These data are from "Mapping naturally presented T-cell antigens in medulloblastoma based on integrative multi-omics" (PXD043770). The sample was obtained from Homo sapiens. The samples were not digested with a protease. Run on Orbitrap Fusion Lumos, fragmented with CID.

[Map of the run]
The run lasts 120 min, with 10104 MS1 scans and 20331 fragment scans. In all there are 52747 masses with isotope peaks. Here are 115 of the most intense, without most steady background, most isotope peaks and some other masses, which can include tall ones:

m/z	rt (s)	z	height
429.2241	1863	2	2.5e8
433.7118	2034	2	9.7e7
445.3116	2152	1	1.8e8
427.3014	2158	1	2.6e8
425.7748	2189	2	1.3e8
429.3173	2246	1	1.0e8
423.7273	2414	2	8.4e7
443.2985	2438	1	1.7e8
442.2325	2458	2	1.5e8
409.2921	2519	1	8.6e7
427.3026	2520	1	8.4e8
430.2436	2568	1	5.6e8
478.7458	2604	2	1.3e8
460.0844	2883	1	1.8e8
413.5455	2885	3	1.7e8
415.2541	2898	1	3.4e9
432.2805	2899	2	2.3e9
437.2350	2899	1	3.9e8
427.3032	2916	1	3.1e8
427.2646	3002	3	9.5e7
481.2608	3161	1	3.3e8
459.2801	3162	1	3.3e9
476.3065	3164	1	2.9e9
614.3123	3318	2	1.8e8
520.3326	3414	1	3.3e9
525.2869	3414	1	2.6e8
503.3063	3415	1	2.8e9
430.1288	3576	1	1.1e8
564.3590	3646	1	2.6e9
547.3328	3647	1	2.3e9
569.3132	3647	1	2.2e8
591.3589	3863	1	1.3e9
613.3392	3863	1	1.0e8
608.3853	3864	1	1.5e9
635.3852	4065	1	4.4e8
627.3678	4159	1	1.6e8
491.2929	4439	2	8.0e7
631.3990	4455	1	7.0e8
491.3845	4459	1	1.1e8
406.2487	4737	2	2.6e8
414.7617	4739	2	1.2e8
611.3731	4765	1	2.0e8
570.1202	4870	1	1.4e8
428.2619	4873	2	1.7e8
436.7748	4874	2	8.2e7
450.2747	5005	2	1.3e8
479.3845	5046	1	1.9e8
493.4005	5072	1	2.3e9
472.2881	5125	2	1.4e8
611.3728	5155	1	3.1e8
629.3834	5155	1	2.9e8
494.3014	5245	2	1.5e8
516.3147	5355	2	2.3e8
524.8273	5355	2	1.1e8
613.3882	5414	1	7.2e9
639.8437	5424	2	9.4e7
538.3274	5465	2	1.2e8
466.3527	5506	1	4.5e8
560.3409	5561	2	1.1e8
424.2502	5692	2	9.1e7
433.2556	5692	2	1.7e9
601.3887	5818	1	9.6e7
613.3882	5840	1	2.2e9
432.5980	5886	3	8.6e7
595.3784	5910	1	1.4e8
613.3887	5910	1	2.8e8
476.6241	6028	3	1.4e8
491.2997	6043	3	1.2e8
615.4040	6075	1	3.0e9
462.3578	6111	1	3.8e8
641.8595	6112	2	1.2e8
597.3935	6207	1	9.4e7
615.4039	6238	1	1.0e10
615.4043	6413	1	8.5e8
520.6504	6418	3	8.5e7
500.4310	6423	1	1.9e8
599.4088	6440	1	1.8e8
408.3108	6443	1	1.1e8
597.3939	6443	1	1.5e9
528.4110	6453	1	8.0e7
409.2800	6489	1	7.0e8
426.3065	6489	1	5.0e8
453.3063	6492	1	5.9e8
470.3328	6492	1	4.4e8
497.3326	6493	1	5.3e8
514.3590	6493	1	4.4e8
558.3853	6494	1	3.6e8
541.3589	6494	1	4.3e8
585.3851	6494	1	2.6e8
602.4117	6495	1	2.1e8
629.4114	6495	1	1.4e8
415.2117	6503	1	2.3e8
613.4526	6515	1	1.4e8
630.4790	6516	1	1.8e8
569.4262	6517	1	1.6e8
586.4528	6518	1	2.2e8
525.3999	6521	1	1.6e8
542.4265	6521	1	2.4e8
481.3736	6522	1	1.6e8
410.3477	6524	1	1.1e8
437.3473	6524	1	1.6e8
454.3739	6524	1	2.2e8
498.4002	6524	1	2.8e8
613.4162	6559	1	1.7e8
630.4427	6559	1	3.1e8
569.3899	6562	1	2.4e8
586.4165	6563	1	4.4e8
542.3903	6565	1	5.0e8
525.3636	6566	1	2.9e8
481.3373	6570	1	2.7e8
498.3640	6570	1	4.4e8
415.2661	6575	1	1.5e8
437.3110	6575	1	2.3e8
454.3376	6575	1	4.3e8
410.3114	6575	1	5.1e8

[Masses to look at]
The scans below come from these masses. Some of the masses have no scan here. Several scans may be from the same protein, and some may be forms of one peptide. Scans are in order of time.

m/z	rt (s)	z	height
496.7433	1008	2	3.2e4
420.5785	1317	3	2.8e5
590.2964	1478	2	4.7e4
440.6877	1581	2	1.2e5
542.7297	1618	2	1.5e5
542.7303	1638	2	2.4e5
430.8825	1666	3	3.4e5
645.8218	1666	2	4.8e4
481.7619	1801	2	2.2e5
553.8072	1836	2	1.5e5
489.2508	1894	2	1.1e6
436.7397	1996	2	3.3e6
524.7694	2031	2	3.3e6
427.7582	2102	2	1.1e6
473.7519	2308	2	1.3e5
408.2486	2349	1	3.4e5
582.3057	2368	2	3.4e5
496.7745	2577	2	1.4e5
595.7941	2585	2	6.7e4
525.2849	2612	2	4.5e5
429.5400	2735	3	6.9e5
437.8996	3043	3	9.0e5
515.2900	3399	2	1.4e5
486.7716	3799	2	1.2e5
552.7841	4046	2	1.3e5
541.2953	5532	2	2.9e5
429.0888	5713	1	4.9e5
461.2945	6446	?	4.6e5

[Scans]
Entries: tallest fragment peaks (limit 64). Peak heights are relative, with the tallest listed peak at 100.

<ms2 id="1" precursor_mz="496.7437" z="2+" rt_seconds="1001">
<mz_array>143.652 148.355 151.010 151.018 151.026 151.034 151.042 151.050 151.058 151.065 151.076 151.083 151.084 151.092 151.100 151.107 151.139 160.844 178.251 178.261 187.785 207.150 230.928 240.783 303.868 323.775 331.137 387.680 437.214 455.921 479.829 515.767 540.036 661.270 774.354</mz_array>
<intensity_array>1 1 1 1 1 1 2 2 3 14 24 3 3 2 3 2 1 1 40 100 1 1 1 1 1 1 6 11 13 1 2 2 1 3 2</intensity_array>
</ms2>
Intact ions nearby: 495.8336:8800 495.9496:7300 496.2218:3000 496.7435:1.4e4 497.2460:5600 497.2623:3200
First choice: unassigned

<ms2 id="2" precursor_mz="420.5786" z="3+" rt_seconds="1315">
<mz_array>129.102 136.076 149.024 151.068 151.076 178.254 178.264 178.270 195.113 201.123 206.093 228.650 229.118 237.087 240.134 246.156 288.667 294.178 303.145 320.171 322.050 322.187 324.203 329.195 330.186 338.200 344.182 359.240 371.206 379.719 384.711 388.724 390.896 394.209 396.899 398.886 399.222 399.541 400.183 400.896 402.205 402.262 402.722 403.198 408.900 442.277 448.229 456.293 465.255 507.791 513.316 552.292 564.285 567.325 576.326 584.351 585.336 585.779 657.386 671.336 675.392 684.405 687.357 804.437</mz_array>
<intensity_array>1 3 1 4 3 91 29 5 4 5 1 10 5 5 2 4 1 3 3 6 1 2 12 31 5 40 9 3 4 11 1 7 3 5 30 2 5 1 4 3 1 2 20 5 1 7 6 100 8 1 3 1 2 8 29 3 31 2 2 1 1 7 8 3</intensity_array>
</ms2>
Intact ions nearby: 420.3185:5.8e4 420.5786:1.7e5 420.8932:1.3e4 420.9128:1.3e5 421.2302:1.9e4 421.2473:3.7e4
First choice: YRQKVEPLRA
Certainty: 99%
From: Apolipoprotein A-I (APOA1, P02647)
Peak identities:
- 456.293: y4
- 338.200: b5^2+
- 329.195: b5-18^2+
- 585.336: y5
- 576.326: b4
- 402.722: b6^2+
- 228.650: y4^2+
- 567.325: y5-18
- 684.405: y6
- 448.229: b3
- 320.171: b2
- 201.123: internal VE-28
- 229.118: internal VE
- 394.209: b6-17^2+
- 246.156: y2
- 136.076: Imm-Y
- 359.240: y3
- 303.145: b2-17
- 804.437: b6
- 657.386: b5-18
- 507.791: b8^2+
- 288.667: b4^2+
- 675.392: b5

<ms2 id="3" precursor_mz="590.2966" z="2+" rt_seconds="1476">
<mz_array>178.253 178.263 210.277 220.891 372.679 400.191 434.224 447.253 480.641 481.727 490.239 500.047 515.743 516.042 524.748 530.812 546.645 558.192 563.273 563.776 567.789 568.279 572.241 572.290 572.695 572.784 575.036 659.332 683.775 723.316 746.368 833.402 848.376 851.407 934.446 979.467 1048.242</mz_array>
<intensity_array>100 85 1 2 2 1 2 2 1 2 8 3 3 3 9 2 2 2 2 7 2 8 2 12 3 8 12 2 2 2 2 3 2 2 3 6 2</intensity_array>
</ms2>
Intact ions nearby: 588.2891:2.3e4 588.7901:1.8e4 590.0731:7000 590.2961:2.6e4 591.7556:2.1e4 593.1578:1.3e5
First choice: SIQKDSSSTNL
Certainty: 90%
From: Cullin-associated NEDD8-dissociated protein 1 (CAND1, Q86VP6)
Peak identities:
- 524.748: b10^2+
- 490.239: y9^2+
- 979.467: y9
- 833.402: b8
- 934.446: b9
- 515.743: b10-18^2+
- 851.407: y8
- 659.332: b6
- 746.368: b7
- 434.224: y4
- 723.316: y7
- 481.727: y9-17^2+

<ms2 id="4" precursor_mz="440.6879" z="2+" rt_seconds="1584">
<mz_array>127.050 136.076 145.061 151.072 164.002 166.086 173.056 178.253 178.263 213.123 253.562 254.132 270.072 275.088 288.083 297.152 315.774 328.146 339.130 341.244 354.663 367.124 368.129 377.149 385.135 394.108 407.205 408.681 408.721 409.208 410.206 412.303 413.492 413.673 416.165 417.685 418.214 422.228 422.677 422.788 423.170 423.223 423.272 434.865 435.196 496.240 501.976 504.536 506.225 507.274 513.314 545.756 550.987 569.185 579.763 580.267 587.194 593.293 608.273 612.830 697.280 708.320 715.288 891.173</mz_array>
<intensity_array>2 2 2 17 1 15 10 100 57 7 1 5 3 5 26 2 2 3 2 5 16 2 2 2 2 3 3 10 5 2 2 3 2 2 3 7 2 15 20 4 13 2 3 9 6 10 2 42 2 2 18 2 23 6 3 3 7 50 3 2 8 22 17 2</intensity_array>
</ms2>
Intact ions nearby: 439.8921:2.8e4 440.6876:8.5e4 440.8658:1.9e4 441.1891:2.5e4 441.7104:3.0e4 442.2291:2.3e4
First choice: GDDPSDKF
Certainty: 99%
From: Fibrinogen gamma chain (FGG, P02679)
Peak identities:
- 593.293: y5
- 288.083: b3
- 708.320: y6
- 715.288: b7
- 354.663: y6^2+
- 166.086: y1
- 496.240: y4
- 173.056: b2
- 697.280: b7-18
- 587.194: b6
- 569.185: b6-18
- 270.072: b3-18
- 145.061: a2
- 409.208: y3
- 297.152: y5^2+
- 385.135: b4
- 367.124: b4-18

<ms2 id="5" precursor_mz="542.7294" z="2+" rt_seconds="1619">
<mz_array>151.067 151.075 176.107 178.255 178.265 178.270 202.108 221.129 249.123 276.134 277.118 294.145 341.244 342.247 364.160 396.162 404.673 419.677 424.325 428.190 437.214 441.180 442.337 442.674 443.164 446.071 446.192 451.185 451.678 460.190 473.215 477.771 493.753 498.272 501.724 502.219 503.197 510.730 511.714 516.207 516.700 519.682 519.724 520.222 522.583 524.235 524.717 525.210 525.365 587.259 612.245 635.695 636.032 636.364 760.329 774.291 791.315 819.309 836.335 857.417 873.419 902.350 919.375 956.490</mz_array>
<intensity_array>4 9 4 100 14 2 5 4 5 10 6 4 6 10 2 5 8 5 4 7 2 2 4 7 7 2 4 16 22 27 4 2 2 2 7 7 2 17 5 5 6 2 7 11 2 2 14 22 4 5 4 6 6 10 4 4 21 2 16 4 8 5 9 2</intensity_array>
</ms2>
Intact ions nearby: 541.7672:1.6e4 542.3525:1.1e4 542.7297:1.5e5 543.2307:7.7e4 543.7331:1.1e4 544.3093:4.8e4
First choice: FTSHNGM(ox)QF
Certainty: 99%
From: Fibrinogen gamma chain (FGG, P02679)
Peak identities:
- 460.190: b8^2+
- 451.678: b8-17^2+
- 791.315: b7
- 510.730: parent-64^2+
- 836.335: y7
- 451.185: b8-18^2+
- 276.134: y2-18
- 919.375: b8
- 277.118: y2-17
- 396.162: b7^2+
- 902.350: b8-17
- 587.259: b5
- 249.123: b2
- 221.129: a2
- 612.245: y5
- 473.215: b4
- 294.145: y2
- 774.291: b7-17
- 819.309: y7-17
- 441.180: y3

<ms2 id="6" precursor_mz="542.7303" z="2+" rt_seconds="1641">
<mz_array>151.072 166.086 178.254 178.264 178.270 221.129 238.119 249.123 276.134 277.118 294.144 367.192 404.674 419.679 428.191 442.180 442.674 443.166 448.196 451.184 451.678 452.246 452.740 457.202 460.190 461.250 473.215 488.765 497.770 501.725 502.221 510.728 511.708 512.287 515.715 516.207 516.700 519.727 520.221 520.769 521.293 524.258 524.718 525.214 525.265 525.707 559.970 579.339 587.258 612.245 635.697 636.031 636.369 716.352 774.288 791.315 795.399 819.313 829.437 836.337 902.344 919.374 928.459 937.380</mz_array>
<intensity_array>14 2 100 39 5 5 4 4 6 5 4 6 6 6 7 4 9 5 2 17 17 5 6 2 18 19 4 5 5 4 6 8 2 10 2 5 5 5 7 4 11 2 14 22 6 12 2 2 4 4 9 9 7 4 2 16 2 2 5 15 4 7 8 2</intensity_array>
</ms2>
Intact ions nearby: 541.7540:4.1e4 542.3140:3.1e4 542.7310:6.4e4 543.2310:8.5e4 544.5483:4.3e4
The same precursor as scan 5 and at about the same time. Recurring here: that scan's b4, b5, b7, b8, b8^2+, y2, y5 and y7.
First choice: FTSHNGM(ox)QF
Certainty: 99%
From: Fibrinogen gamma chain (FGG, P02679)
Peak identities:
- 460.190: b8^2+
- 451.184: b8-18^2+
- 451.678: b8-17^2+
- 791.315: b7
- 836.337: y7
- 510.728: parent-64^2+
- 919.374: b8
- 276.134: y2-18
- 277.118: y2-17
- 221.129: a2
- 902.344: b8-17
- 249.123: b2
- 587.258: b5
- 294.144: y2
- 473.215: b4
- 612.245: y5
- 166.086: y1
- 819.313: y7-17
- 774.288: b7-17
- 937.380: y8

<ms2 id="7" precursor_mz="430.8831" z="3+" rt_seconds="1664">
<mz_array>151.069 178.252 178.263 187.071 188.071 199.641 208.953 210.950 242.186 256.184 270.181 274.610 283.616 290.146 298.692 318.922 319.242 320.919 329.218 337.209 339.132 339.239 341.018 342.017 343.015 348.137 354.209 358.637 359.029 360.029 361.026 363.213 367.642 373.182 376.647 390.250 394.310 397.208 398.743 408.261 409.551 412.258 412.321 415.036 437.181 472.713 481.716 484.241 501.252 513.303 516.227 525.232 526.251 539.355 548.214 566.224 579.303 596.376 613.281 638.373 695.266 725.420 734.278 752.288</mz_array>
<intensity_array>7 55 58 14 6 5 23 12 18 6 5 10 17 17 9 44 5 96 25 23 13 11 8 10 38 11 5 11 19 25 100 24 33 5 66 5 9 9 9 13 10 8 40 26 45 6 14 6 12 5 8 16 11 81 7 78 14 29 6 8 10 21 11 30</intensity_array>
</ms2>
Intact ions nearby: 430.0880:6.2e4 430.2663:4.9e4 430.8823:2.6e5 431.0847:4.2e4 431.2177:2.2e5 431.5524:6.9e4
First choice: KLSPLGEEM(ox)RD
Certainty: 99%
From: Apolipoprotein A-I (APOA1, P02647)
Peak identities:
- 539.355: b5
- 566.224: y4
- 376.647: y6^2+
- 437.181: y3
- 367.642: y6-18^2+
- 752.288: y6
- 596.376: b6
- 329.218: b3
- 363.213: b7^2+
- 725.420: b7
- 242.186: b2
- 290.146: y2
- 283.616: y4^2+
- 525.232: y9^2+
- 187.071: internal GE
- 579.303: b10^2+
- 481.716: y8^2+
- 339.132: y5-18^2+
- 408.261: b4-18
- 501.252: b9^2+
- 526.251: internal PLGEE
- 348.137: y5^2+
- 734.278: y6-18
- 409.551: parent-64^3+
- 695.266: y5
- 274.610: y4-18^2+
- 397.208: internal PLGE
- 298.692: b6^2+
- 516.227: y9-18^2+
- 548.214: y4-18
- 472.713: y8-18^2+
- 373.182: y3-64
- 270.181: b5^2+
- 354.209: b7-18^2+

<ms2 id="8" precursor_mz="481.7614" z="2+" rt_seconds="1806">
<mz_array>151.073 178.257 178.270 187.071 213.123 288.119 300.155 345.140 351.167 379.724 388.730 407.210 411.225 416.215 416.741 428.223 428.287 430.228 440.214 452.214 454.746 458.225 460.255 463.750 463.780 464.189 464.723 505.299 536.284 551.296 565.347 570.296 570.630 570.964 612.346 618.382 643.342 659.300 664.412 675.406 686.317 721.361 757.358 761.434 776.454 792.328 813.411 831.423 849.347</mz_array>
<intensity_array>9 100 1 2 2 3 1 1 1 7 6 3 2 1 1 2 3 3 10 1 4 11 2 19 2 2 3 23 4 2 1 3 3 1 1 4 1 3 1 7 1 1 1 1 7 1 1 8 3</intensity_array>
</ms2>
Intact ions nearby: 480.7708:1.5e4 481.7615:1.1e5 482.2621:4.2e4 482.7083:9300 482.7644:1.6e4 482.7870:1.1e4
First choice: GETGIGKSTL
Certainty: 80%
Not ruled out: GETGLGKSTL (15%)
The I/L forms fit the peaks equally well.
From: Septin-8 (SEPTIN8, Q92599) (or a close relative)
Peak identities (top candidate):
- 505.299: y5
- 458.225: b5
- 440.214: b5-18
- 831.423: b9
- 776.454: y8
- 379.724: y8-18^2+
- 675.406: y7
- 388.730: y8^2+
- 618.382: y6
- 407.210: b9-18^2+
- 430.228: a5
- 288.119: b3
- 187.071: b2
- 416.215: b9^2+
- 813.411: b9-18
- 643.342: b7
- 345.140: b4

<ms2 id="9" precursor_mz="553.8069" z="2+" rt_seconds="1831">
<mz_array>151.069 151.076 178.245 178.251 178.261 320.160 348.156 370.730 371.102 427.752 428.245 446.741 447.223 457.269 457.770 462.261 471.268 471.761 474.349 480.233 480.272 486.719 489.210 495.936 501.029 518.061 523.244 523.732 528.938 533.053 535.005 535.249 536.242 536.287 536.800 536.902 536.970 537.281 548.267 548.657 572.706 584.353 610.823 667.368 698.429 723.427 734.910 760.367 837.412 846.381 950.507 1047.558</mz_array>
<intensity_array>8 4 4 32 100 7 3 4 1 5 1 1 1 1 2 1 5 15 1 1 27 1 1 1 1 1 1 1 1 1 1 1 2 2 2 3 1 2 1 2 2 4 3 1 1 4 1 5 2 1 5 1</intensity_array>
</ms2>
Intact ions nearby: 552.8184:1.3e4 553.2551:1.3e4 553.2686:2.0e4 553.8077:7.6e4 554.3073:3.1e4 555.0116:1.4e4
First choice: RLNSIRNSF
Certainty: 90%
From: Serine/threonine-protein kinase BRSK1 (BRSK1, Q8TDC3)
Peak identities:
- 427.752: b7^2+
- 471.268: b4
- 950.507: y8
- 370.730: b6^2+
- 723.427: b6-17
- 584.353: b5
- 462.261: b8-18^2+

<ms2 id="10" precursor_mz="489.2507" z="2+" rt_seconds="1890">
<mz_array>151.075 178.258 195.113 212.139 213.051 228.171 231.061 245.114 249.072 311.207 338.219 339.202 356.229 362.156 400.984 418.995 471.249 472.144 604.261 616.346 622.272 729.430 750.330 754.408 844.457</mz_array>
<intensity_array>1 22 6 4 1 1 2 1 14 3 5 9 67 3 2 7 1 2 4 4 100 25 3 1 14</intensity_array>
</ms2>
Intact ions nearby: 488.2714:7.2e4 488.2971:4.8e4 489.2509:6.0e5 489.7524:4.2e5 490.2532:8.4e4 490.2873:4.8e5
First choice: KVQPYLDD
Certainty: 99%
From: Apolipoprotein A-I (APOA1, P02647)
Peak identities:
- 622.272: y5
- 356.229: b3
- 729.430: b6
- 844.457: b7
- 249.072: y2
- 339.202: b3-17
- 338.219: b3-18
- 616.346: b5
- 604.261: y5-18
- 750.330: y6
- 362.156: y3
- 231.061: y2-18
- 228.171: b2

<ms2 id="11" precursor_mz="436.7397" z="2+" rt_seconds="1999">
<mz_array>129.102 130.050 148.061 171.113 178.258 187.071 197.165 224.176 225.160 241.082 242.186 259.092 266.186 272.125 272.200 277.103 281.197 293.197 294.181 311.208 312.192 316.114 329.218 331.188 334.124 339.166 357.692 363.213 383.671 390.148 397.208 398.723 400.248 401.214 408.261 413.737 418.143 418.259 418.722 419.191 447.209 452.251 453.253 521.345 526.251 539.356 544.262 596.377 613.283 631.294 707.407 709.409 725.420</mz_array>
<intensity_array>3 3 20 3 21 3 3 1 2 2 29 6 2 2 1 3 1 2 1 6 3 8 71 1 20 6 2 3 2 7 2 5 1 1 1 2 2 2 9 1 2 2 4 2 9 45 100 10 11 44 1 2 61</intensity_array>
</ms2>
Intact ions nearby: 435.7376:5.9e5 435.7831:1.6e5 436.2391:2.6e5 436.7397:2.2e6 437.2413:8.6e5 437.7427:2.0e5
Relative to scan 7, the neutral mass is about 418.16 Da lighter. The peaks in common include that scan's b2, b3, b5, b6, b7 and b7^2+. Shifted by that mass: that scan's y4 to 148.061 (y1 here), y5 to 277.103 (y2 here), y6 to 334.124 (y3 here).
First choice: KLSPLGEE
Certainty: 99%
From: Apolipoprotein A-I (APOA1, P02647)
Peak identities:
- 544.262: y5
- 329.218: b3
- 725.420: b7
- 539.356: b5
- 631.294: y6
- 242.186: b2
- 148.061: y1
- 334.124: y3
- 613.283: y6-18
- 596.377: b6
- 526.251: y5-18
- 316.114: y3-18
- 259.092: y2-18
- 311.208: b3-18
- 187.071: internal GE
- 312.192: b3-17
- 171.113: internal LG
- 277.103: y2
- 130.050: y1-18
- 363.213: b7^2+
- 521.345: b5-18
- 447.209: y4
- 397.208: internal PLGE
- 225.160: b2-17
- 707.407: b7-18
- 408.261: b4-18
- 224.176: b2-18

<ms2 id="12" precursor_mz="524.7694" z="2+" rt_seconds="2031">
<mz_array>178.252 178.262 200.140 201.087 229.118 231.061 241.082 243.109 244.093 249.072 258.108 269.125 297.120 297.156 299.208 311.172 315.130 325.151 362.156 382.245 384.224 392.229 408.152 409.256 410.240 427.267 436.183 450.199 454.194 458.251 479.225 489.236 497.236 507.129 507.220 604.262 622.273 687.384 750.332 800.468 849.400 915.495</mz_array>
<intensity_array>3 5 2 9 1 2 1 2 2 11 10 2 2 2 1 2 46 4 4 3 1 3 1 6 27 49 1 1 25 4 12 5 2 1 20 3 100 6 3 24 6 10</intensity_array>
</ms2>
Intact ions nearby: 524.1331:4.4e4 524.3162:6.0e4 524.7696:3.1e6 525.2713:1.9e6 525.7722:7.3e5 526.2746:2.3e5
Relative to scan 10, the neutral mass is about 71.04 Da heavier. Shared peaks include scan 10's y2, y3, y5 and y6. Moved by the same mass: scan 10's b2 to 299.208 (b3 here), b3 to 427.267 (b4 here), b5 to 687.384 (b6 here), b6 to 800.468 (b7 here), b7 to 915.495 (b8 here).
First choice: AKVQPYLDD
Certainty: 99%
From: Apolipoprotein A-I (APOA1, P02647)
Peak identities:
- 622.273: y5
- 427.267: b4
- 410.240: b4-17
- 800.468: b7
- 249.072: y2
- 915.495: b8
- 849.400: y7
- 409.256: b4-18
- 687.384: b6
- 489.236: internal PYLD
- 458.251: b8^2+
- 362.156: y3
- 604.262: y5-18
- 750.332: y6
- 231.061: y2-18
- 200.140: b2
- 299.208: b3
- 229.118: internal LD

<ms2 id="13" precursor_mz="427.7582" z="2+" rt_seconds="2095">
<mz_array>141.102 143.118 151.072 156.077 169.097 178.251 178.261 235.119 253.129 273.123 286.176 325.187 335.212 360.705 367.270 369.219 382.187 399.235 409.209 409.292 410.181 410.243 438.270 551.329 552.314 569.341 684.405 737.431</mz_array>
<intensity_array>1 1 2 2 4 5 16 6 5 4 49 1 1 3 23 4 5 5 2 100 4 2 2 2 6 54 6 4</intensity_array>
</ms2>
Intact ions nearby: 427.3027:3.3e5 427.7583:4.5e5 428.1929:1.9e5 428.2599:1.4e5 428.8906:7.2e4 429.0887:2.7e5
First choice: GLKNGVPAV
Certainty: 90%
From: Coatomer subunit alpha (COPA, P53621)
Peak identities:
- 569.341: b6
- 286.176: y3
- 684.405: y7
- 552.314: b6-17
- 399.235: internal KNGV
- 169.097: internal PA
- 369.219: b8^2+
- 737.431: b8
- 360.705: b8-17^2+
- 551.329: b6-18
- 141.102: internal PA-28
- 143.118: a2
- 325.187: b7-17^2+

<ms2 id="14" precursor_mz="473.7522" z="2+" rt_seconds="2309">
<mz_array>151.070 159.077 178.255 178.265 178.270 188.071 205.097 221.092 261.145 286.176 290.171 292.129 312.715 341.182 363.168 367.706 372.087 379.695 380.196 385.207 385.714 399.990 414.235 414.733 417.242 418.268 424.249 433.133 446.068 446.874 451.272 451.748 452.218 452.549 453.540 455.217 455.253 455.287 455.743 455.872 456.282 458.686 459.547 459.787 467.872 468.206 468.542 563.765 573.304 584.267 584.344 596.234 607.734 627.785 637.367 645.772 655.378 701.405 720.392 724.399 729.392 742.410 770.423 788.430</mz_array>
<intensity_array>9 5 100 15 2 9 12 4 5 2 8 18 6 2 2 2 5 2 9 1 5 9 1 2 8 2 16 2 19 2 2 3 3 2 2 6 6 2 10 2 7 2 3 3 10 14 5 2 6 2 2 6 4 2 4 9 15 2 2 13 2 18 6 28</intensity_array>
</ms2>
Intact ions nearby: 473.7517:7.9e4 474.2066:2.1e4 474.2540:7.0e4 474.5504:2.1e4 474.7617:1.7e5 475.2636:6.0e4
First choice: SASKPLASW
Certainty: 99%
From: Peroxisomal acyl-coenzyme A oxidase 3 (ACOX3, O15254)
Peak identities:
- 788.430: y7
- 742.410: b8
- 292.129: y2
- 655.378: b7
- 724.399: b8-18
- 205.097: y1
- 770.423: y7-18
- 573.304: y5
- 159.077: b2
- 385.714: y7-18^2+
- 637.367: b7-18
- 584.344: b6
- 363.168: y3
- 701.405: y6

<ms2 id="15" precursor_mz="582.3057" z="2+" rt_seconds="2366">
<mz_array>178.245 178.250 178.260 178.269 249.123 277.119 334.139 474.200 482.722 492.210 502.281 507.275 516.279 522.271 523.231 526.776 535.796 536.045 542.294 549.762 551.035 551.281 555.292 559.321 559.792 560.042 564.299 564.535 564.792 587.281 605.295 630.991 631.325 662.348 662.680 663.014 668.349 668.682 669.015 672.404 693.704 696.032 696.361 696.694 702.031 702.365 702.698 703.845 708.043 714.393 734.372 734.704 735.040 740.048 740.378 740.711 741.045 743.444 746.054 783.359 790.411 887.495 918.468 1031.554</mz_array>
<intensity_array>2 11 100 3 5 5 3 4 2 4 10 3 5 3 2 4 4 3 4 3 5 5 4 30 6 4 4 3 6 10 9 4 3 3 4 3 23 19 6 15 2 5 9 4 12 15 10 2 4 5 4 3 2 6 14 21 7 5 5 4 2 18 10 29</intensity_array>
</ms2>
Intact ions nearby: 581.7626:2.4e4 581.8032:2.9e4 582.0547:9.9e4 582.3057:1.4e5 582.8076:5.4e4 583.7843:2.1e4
First choice: FEGSALGKQLN
Certainty: 99%
From: Apolipoprotein A-I (APOA1, P02647)
Peak identities:
- 559.321: y5
- 1031.554: b10
- 887.495: y9
- 672.404: y6
- 918.468: b9
- 587.281: b6-18
- 605.295: b6
- 743.444: y7
- 277.119: b2
- 249.123: a2
- 516.279: b10^2+
- 492.210: b5
- 542.294: y5-17
- 474.200: b5-18
- 507.275: b10-18^2+
- 334.139: b3
- 790.411: b8

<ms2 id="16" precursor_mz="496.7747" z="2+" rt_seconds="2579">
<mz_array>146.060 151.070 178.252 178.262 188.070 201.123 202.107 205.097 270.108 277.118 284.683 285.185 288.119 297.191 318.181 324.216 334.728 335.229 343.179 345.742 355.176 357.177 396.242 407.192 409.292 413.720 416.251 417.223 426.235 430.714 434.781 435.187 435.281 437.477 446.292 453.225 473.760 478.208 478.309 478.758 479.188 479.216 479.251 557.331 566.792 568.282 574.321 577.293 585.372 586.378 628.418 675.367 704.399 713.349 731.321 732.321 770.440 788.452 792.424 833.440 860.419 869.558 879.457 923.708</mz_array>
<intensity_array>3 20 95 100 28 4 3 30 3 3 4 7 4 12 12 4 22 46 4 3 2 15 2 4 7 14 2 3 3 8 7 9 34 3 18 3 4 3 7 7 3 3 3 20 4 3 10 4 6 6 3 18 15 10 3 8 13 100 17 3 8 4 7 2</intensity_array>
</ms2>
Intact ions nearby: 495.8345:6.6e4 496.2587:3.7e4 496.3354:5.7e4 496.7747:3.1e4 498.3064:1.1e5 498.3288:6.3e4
First choice: LSKSSATLW
Certainty: 99%
From: MAP7 domain-containing protein 1 (MAP7D1, Q3KQU3)
Peak identities:
- 788.452: b8
- 205.097: y1
- 675.367: b7
- 792.424: y7
- 770.440: b8-18
- 318.181: y2
- 574.321: b6
- 879.457: y8
- 201.123: b2
- 577.293: y5
- 416.251: b4

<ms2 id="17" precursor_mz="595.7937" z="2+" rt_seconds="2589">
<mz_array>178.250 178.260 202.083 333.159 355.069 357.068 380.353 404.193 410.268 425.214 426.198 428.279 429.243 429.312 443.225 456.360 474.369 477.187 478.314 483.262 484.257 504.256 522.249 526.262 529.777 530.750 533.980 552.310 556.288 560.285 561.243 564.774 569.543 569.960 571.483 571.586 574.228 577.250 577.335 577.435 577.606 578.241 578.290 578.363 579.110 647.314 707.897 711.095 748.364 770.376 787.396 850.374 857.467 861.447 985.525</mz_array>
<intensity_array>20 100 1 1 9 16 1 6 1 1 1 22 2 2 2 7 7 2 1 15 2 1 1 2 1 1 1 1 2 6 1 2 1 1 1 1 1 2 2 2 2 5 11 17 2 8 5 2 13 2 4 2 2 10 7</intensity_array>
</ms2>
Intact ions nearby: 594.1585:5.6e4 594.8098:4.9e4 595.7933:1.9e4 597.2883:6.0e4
First choice: NSGALTSGVHTF
Certainty: 99%
From: Immunoglobulin gamma-1 heavy chain (P0DOX5) (or a close relative)
Peak identities:
- 748.364: y7
- 861.447: y8
- 647.314: y6
- 404.193: y3
- 560.285: y5
- 787.396: b9
- 443.225: b5
- 770.376: b9-17
- 526.262: b6-18
- 426.198: b5-17
- 202.083: b2
- 425.214: b5-18

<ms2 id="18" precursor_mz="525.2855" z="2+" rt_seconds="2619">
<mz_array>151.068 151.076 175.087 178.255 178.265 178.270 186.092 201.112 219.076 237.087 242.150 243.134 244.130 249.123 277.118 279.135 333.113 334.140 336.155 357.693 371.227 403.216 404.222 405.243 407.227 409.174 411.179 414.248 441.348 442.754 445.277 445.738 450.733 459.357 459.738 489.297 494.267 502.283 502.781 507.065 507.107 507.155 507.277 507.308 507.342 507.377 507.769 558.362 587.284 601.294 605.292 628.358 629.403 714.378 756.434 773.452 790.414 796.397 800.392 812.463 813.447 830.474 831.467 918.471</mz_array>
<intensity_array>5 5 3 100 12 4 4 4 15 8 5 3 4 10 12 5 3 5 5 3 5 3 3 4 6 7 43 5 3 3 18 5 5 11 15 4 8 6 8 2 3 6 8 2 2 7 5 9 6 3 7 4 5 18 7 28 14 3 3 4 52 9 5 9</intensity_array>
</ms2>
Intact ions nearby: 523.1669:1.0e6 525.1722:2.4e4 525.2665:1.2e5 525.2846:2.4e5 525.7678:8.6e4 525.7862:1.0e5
Compared with scan 15, the neutral mass is about 114.04 Da lighter. Recurring here: scan 15's b2, b3, b6, b8 and b9. Shifted by that mass: that scan's y5 to 445.277 (y4 here), y6 to 558.362 (y5 here), y7 to 629.403 (y6 here), y9 to 773.452 (y8 here).
First choice: FEGSALGKQL
Certainty: 99%
From: Apolipoprotein A-I (APOA1, P02647)
Peak identities:
- 773.452: y8
- 445.277: y4
- 459.738: b9^2+
- 790.414: b8
- 277.118: b2
- 249.123: a2
- 558.362: y5
- 918.471: b9
- 605.292: b6
- 587.284: b6-18
- 371.227: y3-17
- 629.403: y6
- 242.150: y2-18
- 334.140: b3
- 450.733: b9-18^2+
- 243.134: y2-17

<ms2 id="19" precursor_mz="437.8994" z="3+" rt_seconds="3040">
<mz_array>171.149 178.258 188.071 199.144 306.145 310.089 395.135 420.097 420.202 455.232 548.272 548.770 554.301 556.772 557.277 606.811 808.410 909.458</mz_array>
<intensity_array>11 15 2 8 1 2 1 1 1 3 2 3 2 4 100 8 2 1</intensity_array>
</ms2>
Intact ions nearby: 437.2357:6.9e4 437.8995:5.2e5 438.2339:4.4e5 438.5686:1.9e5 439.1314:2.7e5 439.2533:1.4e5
First choice: VVWENKHITW
Certainty: 90%
From: Cleavage and polyadenylation specificity factor subunit 1 (CPSF1, Q10570)
Peak identities:
- 557.277: y8^2+
- 171.149: a2
- 606.811: y9^2+
- 199.144: b2
- 455.232: y7-18^2+
- 548.770: y8-17^2+
- 548.272: y8-18^2+
- 554.301: b9^2+
- 306.145: y2
- 909.458: y7-18

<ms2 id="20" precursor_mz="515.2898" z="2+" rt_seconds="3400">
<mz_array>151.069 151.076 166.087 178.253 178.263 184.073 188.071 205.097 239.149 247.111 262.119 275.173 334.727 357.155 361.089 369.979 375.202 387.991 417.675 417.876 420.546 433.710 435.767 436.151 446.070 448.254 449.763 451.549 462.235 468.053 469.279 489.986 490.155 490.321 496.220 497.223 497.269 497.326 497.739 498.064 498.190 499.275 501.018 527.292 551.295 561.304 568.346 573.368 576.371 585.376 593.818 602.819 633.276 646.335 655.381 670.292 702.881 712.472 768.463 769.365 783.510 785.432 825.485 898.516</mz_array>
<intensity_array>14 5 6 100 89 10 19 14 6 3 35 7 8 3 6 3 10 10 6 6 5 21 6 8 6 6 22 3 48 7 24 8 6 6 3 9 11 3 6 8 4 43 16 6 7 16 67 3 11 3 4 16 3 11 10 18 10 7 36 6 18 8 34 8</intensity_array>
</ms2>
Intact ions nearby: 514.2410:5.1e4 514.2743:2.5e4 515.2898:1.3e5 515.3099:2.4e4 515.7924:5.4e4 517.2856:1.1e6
First choice: KSGPVVSLGW
Certainty: 99%
From: Vacuolar protein sorting-associated protein 16 homolog (VPS16, Q9H269)
Peak identities:
- 568.346: b6
- 462.235: y4
- 768.463: b8
- 262.119: y2
- 825.485: b9
- 469.279: b5
- 561.304: y5
- 205.097: y1
- 375.202: y3
- 655.381: b7

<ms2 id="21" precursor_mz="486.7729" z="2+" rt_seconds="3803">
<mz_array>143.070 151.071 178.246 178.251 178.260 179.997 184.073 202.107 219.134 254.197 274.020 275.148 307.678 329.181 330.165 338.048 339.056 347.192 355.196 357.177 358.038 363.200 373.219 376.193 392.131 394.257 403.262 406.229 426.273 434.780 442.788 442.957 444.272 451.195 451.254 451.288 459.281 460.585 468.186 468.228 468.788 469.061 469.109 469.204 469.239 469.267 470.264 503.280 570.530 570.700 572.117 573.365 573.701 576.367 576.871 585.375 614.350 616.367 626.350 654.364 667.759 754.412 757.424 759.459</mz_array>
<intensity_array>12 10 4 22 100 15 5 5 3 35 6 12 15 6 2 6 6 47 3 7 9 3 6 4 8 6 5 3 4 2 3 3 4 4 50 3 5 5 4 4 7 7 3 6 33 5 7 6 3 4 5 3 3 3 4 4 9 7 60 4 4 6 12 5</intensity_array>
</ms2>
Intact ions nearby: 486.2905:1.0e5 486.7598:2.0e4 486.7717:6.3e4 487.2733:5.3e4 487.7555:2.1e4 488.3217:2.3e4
First choice: NEIIGVQSL
Certainty: 90%
From: HEAT repeat-containing protein 5B (HEATR5B, Q9P2D3)
Peak identities:
- 626.350: b6
- 347.192: y3
- 357.177: b3
- 616.367: y6
- 470.264: b4
- 503.280: y5
- 329.181: a3
- 754.412: b7
- 219.134: y2
- 330.165: y3-17

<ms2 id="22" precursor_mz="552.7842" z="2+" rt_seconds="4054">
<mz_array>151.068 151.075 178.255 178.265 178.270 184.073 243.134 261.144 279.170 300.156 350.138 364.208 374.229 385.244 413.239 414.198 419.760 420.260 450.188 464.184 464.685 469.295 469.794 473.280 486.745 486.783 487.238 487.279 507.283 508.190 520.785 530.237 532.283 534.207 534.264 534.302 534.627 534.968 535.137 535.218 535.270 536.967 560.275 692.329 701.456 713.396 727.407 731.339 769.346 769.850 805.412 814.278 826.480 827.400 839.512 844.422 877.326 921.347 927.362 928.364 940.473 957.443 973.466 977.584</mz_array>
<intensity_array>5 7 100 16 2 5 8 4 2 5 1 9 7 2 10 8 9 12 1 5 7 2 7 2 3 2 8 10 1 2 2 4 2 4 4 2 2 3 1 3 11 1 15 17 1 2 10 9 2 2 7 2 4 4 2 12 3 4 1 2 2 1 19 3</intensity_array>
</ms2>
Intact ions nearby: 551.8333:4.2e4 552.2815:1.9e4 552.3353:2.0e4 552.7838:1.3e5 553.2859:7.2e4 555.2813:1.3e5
First choice: GEIIM(ox)GNIEL
Certainty: 99%
From: ATP-dependent RNA helicase DDX3X (DDX3X, O00571) (or a close relative)
Peak identities:
- 973.466: b9
- 692.329: y6
- 560.275: b5
- 844.422: b8
- 413.239: b4
- 731.339: b7
- 243.134: y2-18
- 414.198: internal GNIE
- 805.412: y7
- 374.229: y3
- 300.156: b3
- 827.400: b8-17
- 261.144: y2
- 385.244: a4
- 520.785: parent-64^2+
- 532.283: a5

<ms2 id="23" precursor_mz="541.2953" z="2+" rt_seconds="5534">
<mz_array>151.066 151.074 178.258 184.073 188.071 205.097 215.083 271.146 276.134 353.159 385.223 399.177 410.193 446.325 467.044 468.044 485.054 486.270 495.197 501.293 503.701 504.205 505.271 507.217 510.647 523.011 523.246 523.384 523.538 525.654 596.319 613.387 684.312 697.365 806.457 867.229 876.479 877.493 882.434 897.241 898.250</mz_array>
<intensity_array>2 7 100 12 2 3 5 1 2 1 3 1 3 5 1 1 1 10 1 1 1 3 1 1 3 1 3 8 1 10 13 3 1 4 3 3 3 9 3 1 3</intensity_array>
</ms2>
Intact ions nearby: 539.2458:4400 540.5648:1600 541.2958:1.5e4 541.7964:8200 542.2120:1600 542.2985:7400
First choice: VVWPNPLAW
Certainty: 99%
From: Melanoma-associated antigen D1 (MAGED1, Q9Y5V3)
Peak identities:
- 596.319: b5
- 486.270: y4
- 877.493: b8
- 697.365: y6
- 806.457: b7
- 385.223: b3
- 205.097: y1
- 276.134: y2

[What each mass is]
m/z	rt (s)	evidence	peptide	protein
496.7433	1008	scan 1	unassigned	-
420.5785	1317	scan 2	YRQKVEPLRA	APOA1
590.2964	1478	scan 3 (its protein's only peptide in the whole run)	SIQKDSSSTNL	CAND1 (rests on one peptide)
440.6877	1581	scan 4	GDDPSDKF	FGG
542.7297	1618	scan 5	FTSHNGM(ox)QF	FGG
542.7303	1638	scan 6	FTSHNGM(ox)QF	FGG
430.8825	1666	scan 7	KLSPLGEEM(ox)RD	APOA1
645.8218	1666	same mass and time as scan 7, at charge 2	KLSPLGEEM(ox)RD	APOA1
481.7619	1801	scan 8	GETGIGKSTL (I or L uncertain)	SEPTIN8 (or a close relative)
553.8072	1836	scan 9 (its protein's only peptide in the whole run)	RLNSIRNSF	BRSK1 (rests on one peptide)
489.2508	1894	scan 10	KVQPYLDD	APOA1
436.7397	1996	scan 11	KLSPLGEE	APOA1
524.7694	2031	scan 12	AKVQPYLDD	APOA1
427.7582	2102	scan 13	GLKNGVPAV	COPA
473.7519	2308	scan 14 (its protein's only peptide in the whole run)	SASKPLASW	ACOX3 (rests on one peptide)
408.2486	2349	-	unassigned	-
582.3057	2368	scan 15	FEGSALGKQLN	APOA1
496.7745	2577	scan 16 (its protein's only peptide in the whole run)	LSKSSATLW	MAP7D1 (rests on one peptide)
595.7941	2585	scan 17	NSGALTSGVHTF	Immunoglobulin gamma-1 heavy chain (P0DOX5) (or a close relative)
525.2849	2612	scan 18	FEGSALGKQL	APOA1
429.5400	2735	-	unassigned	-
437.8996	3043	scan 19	VVWENKHITW	CPSF1
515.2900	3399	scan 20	KSGPVVSLGW	VPS16
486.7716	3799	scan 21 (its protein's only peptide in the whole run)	NEIIGVQSL	HEATR5B (rests on one peptide)
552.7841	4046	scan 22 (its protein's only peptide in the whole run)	GEIIM(ox)GNIEL	DDX3X (or a close relative) (rests on one peptide)
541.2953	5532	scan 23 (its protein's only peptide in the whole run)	VVWPNPLAW	MAGED1 (rests on one peptide)
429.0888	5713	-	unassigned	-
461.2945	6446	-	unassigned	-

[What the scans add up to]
- Scans 2, 7, 10, 11, 12, 15 and 18: 7 peptides of Apolipoprotein A-I (APOA1, P02647). These scans cover residues 57-67, 119-127, 139-148 and 164-174 of its 267 residues.
- Scans 4, 5 and 6: 2 peptides of Fibrinogen gamma chain (FGG, P02679). These scans cover residues 322-338 of its 453 residues.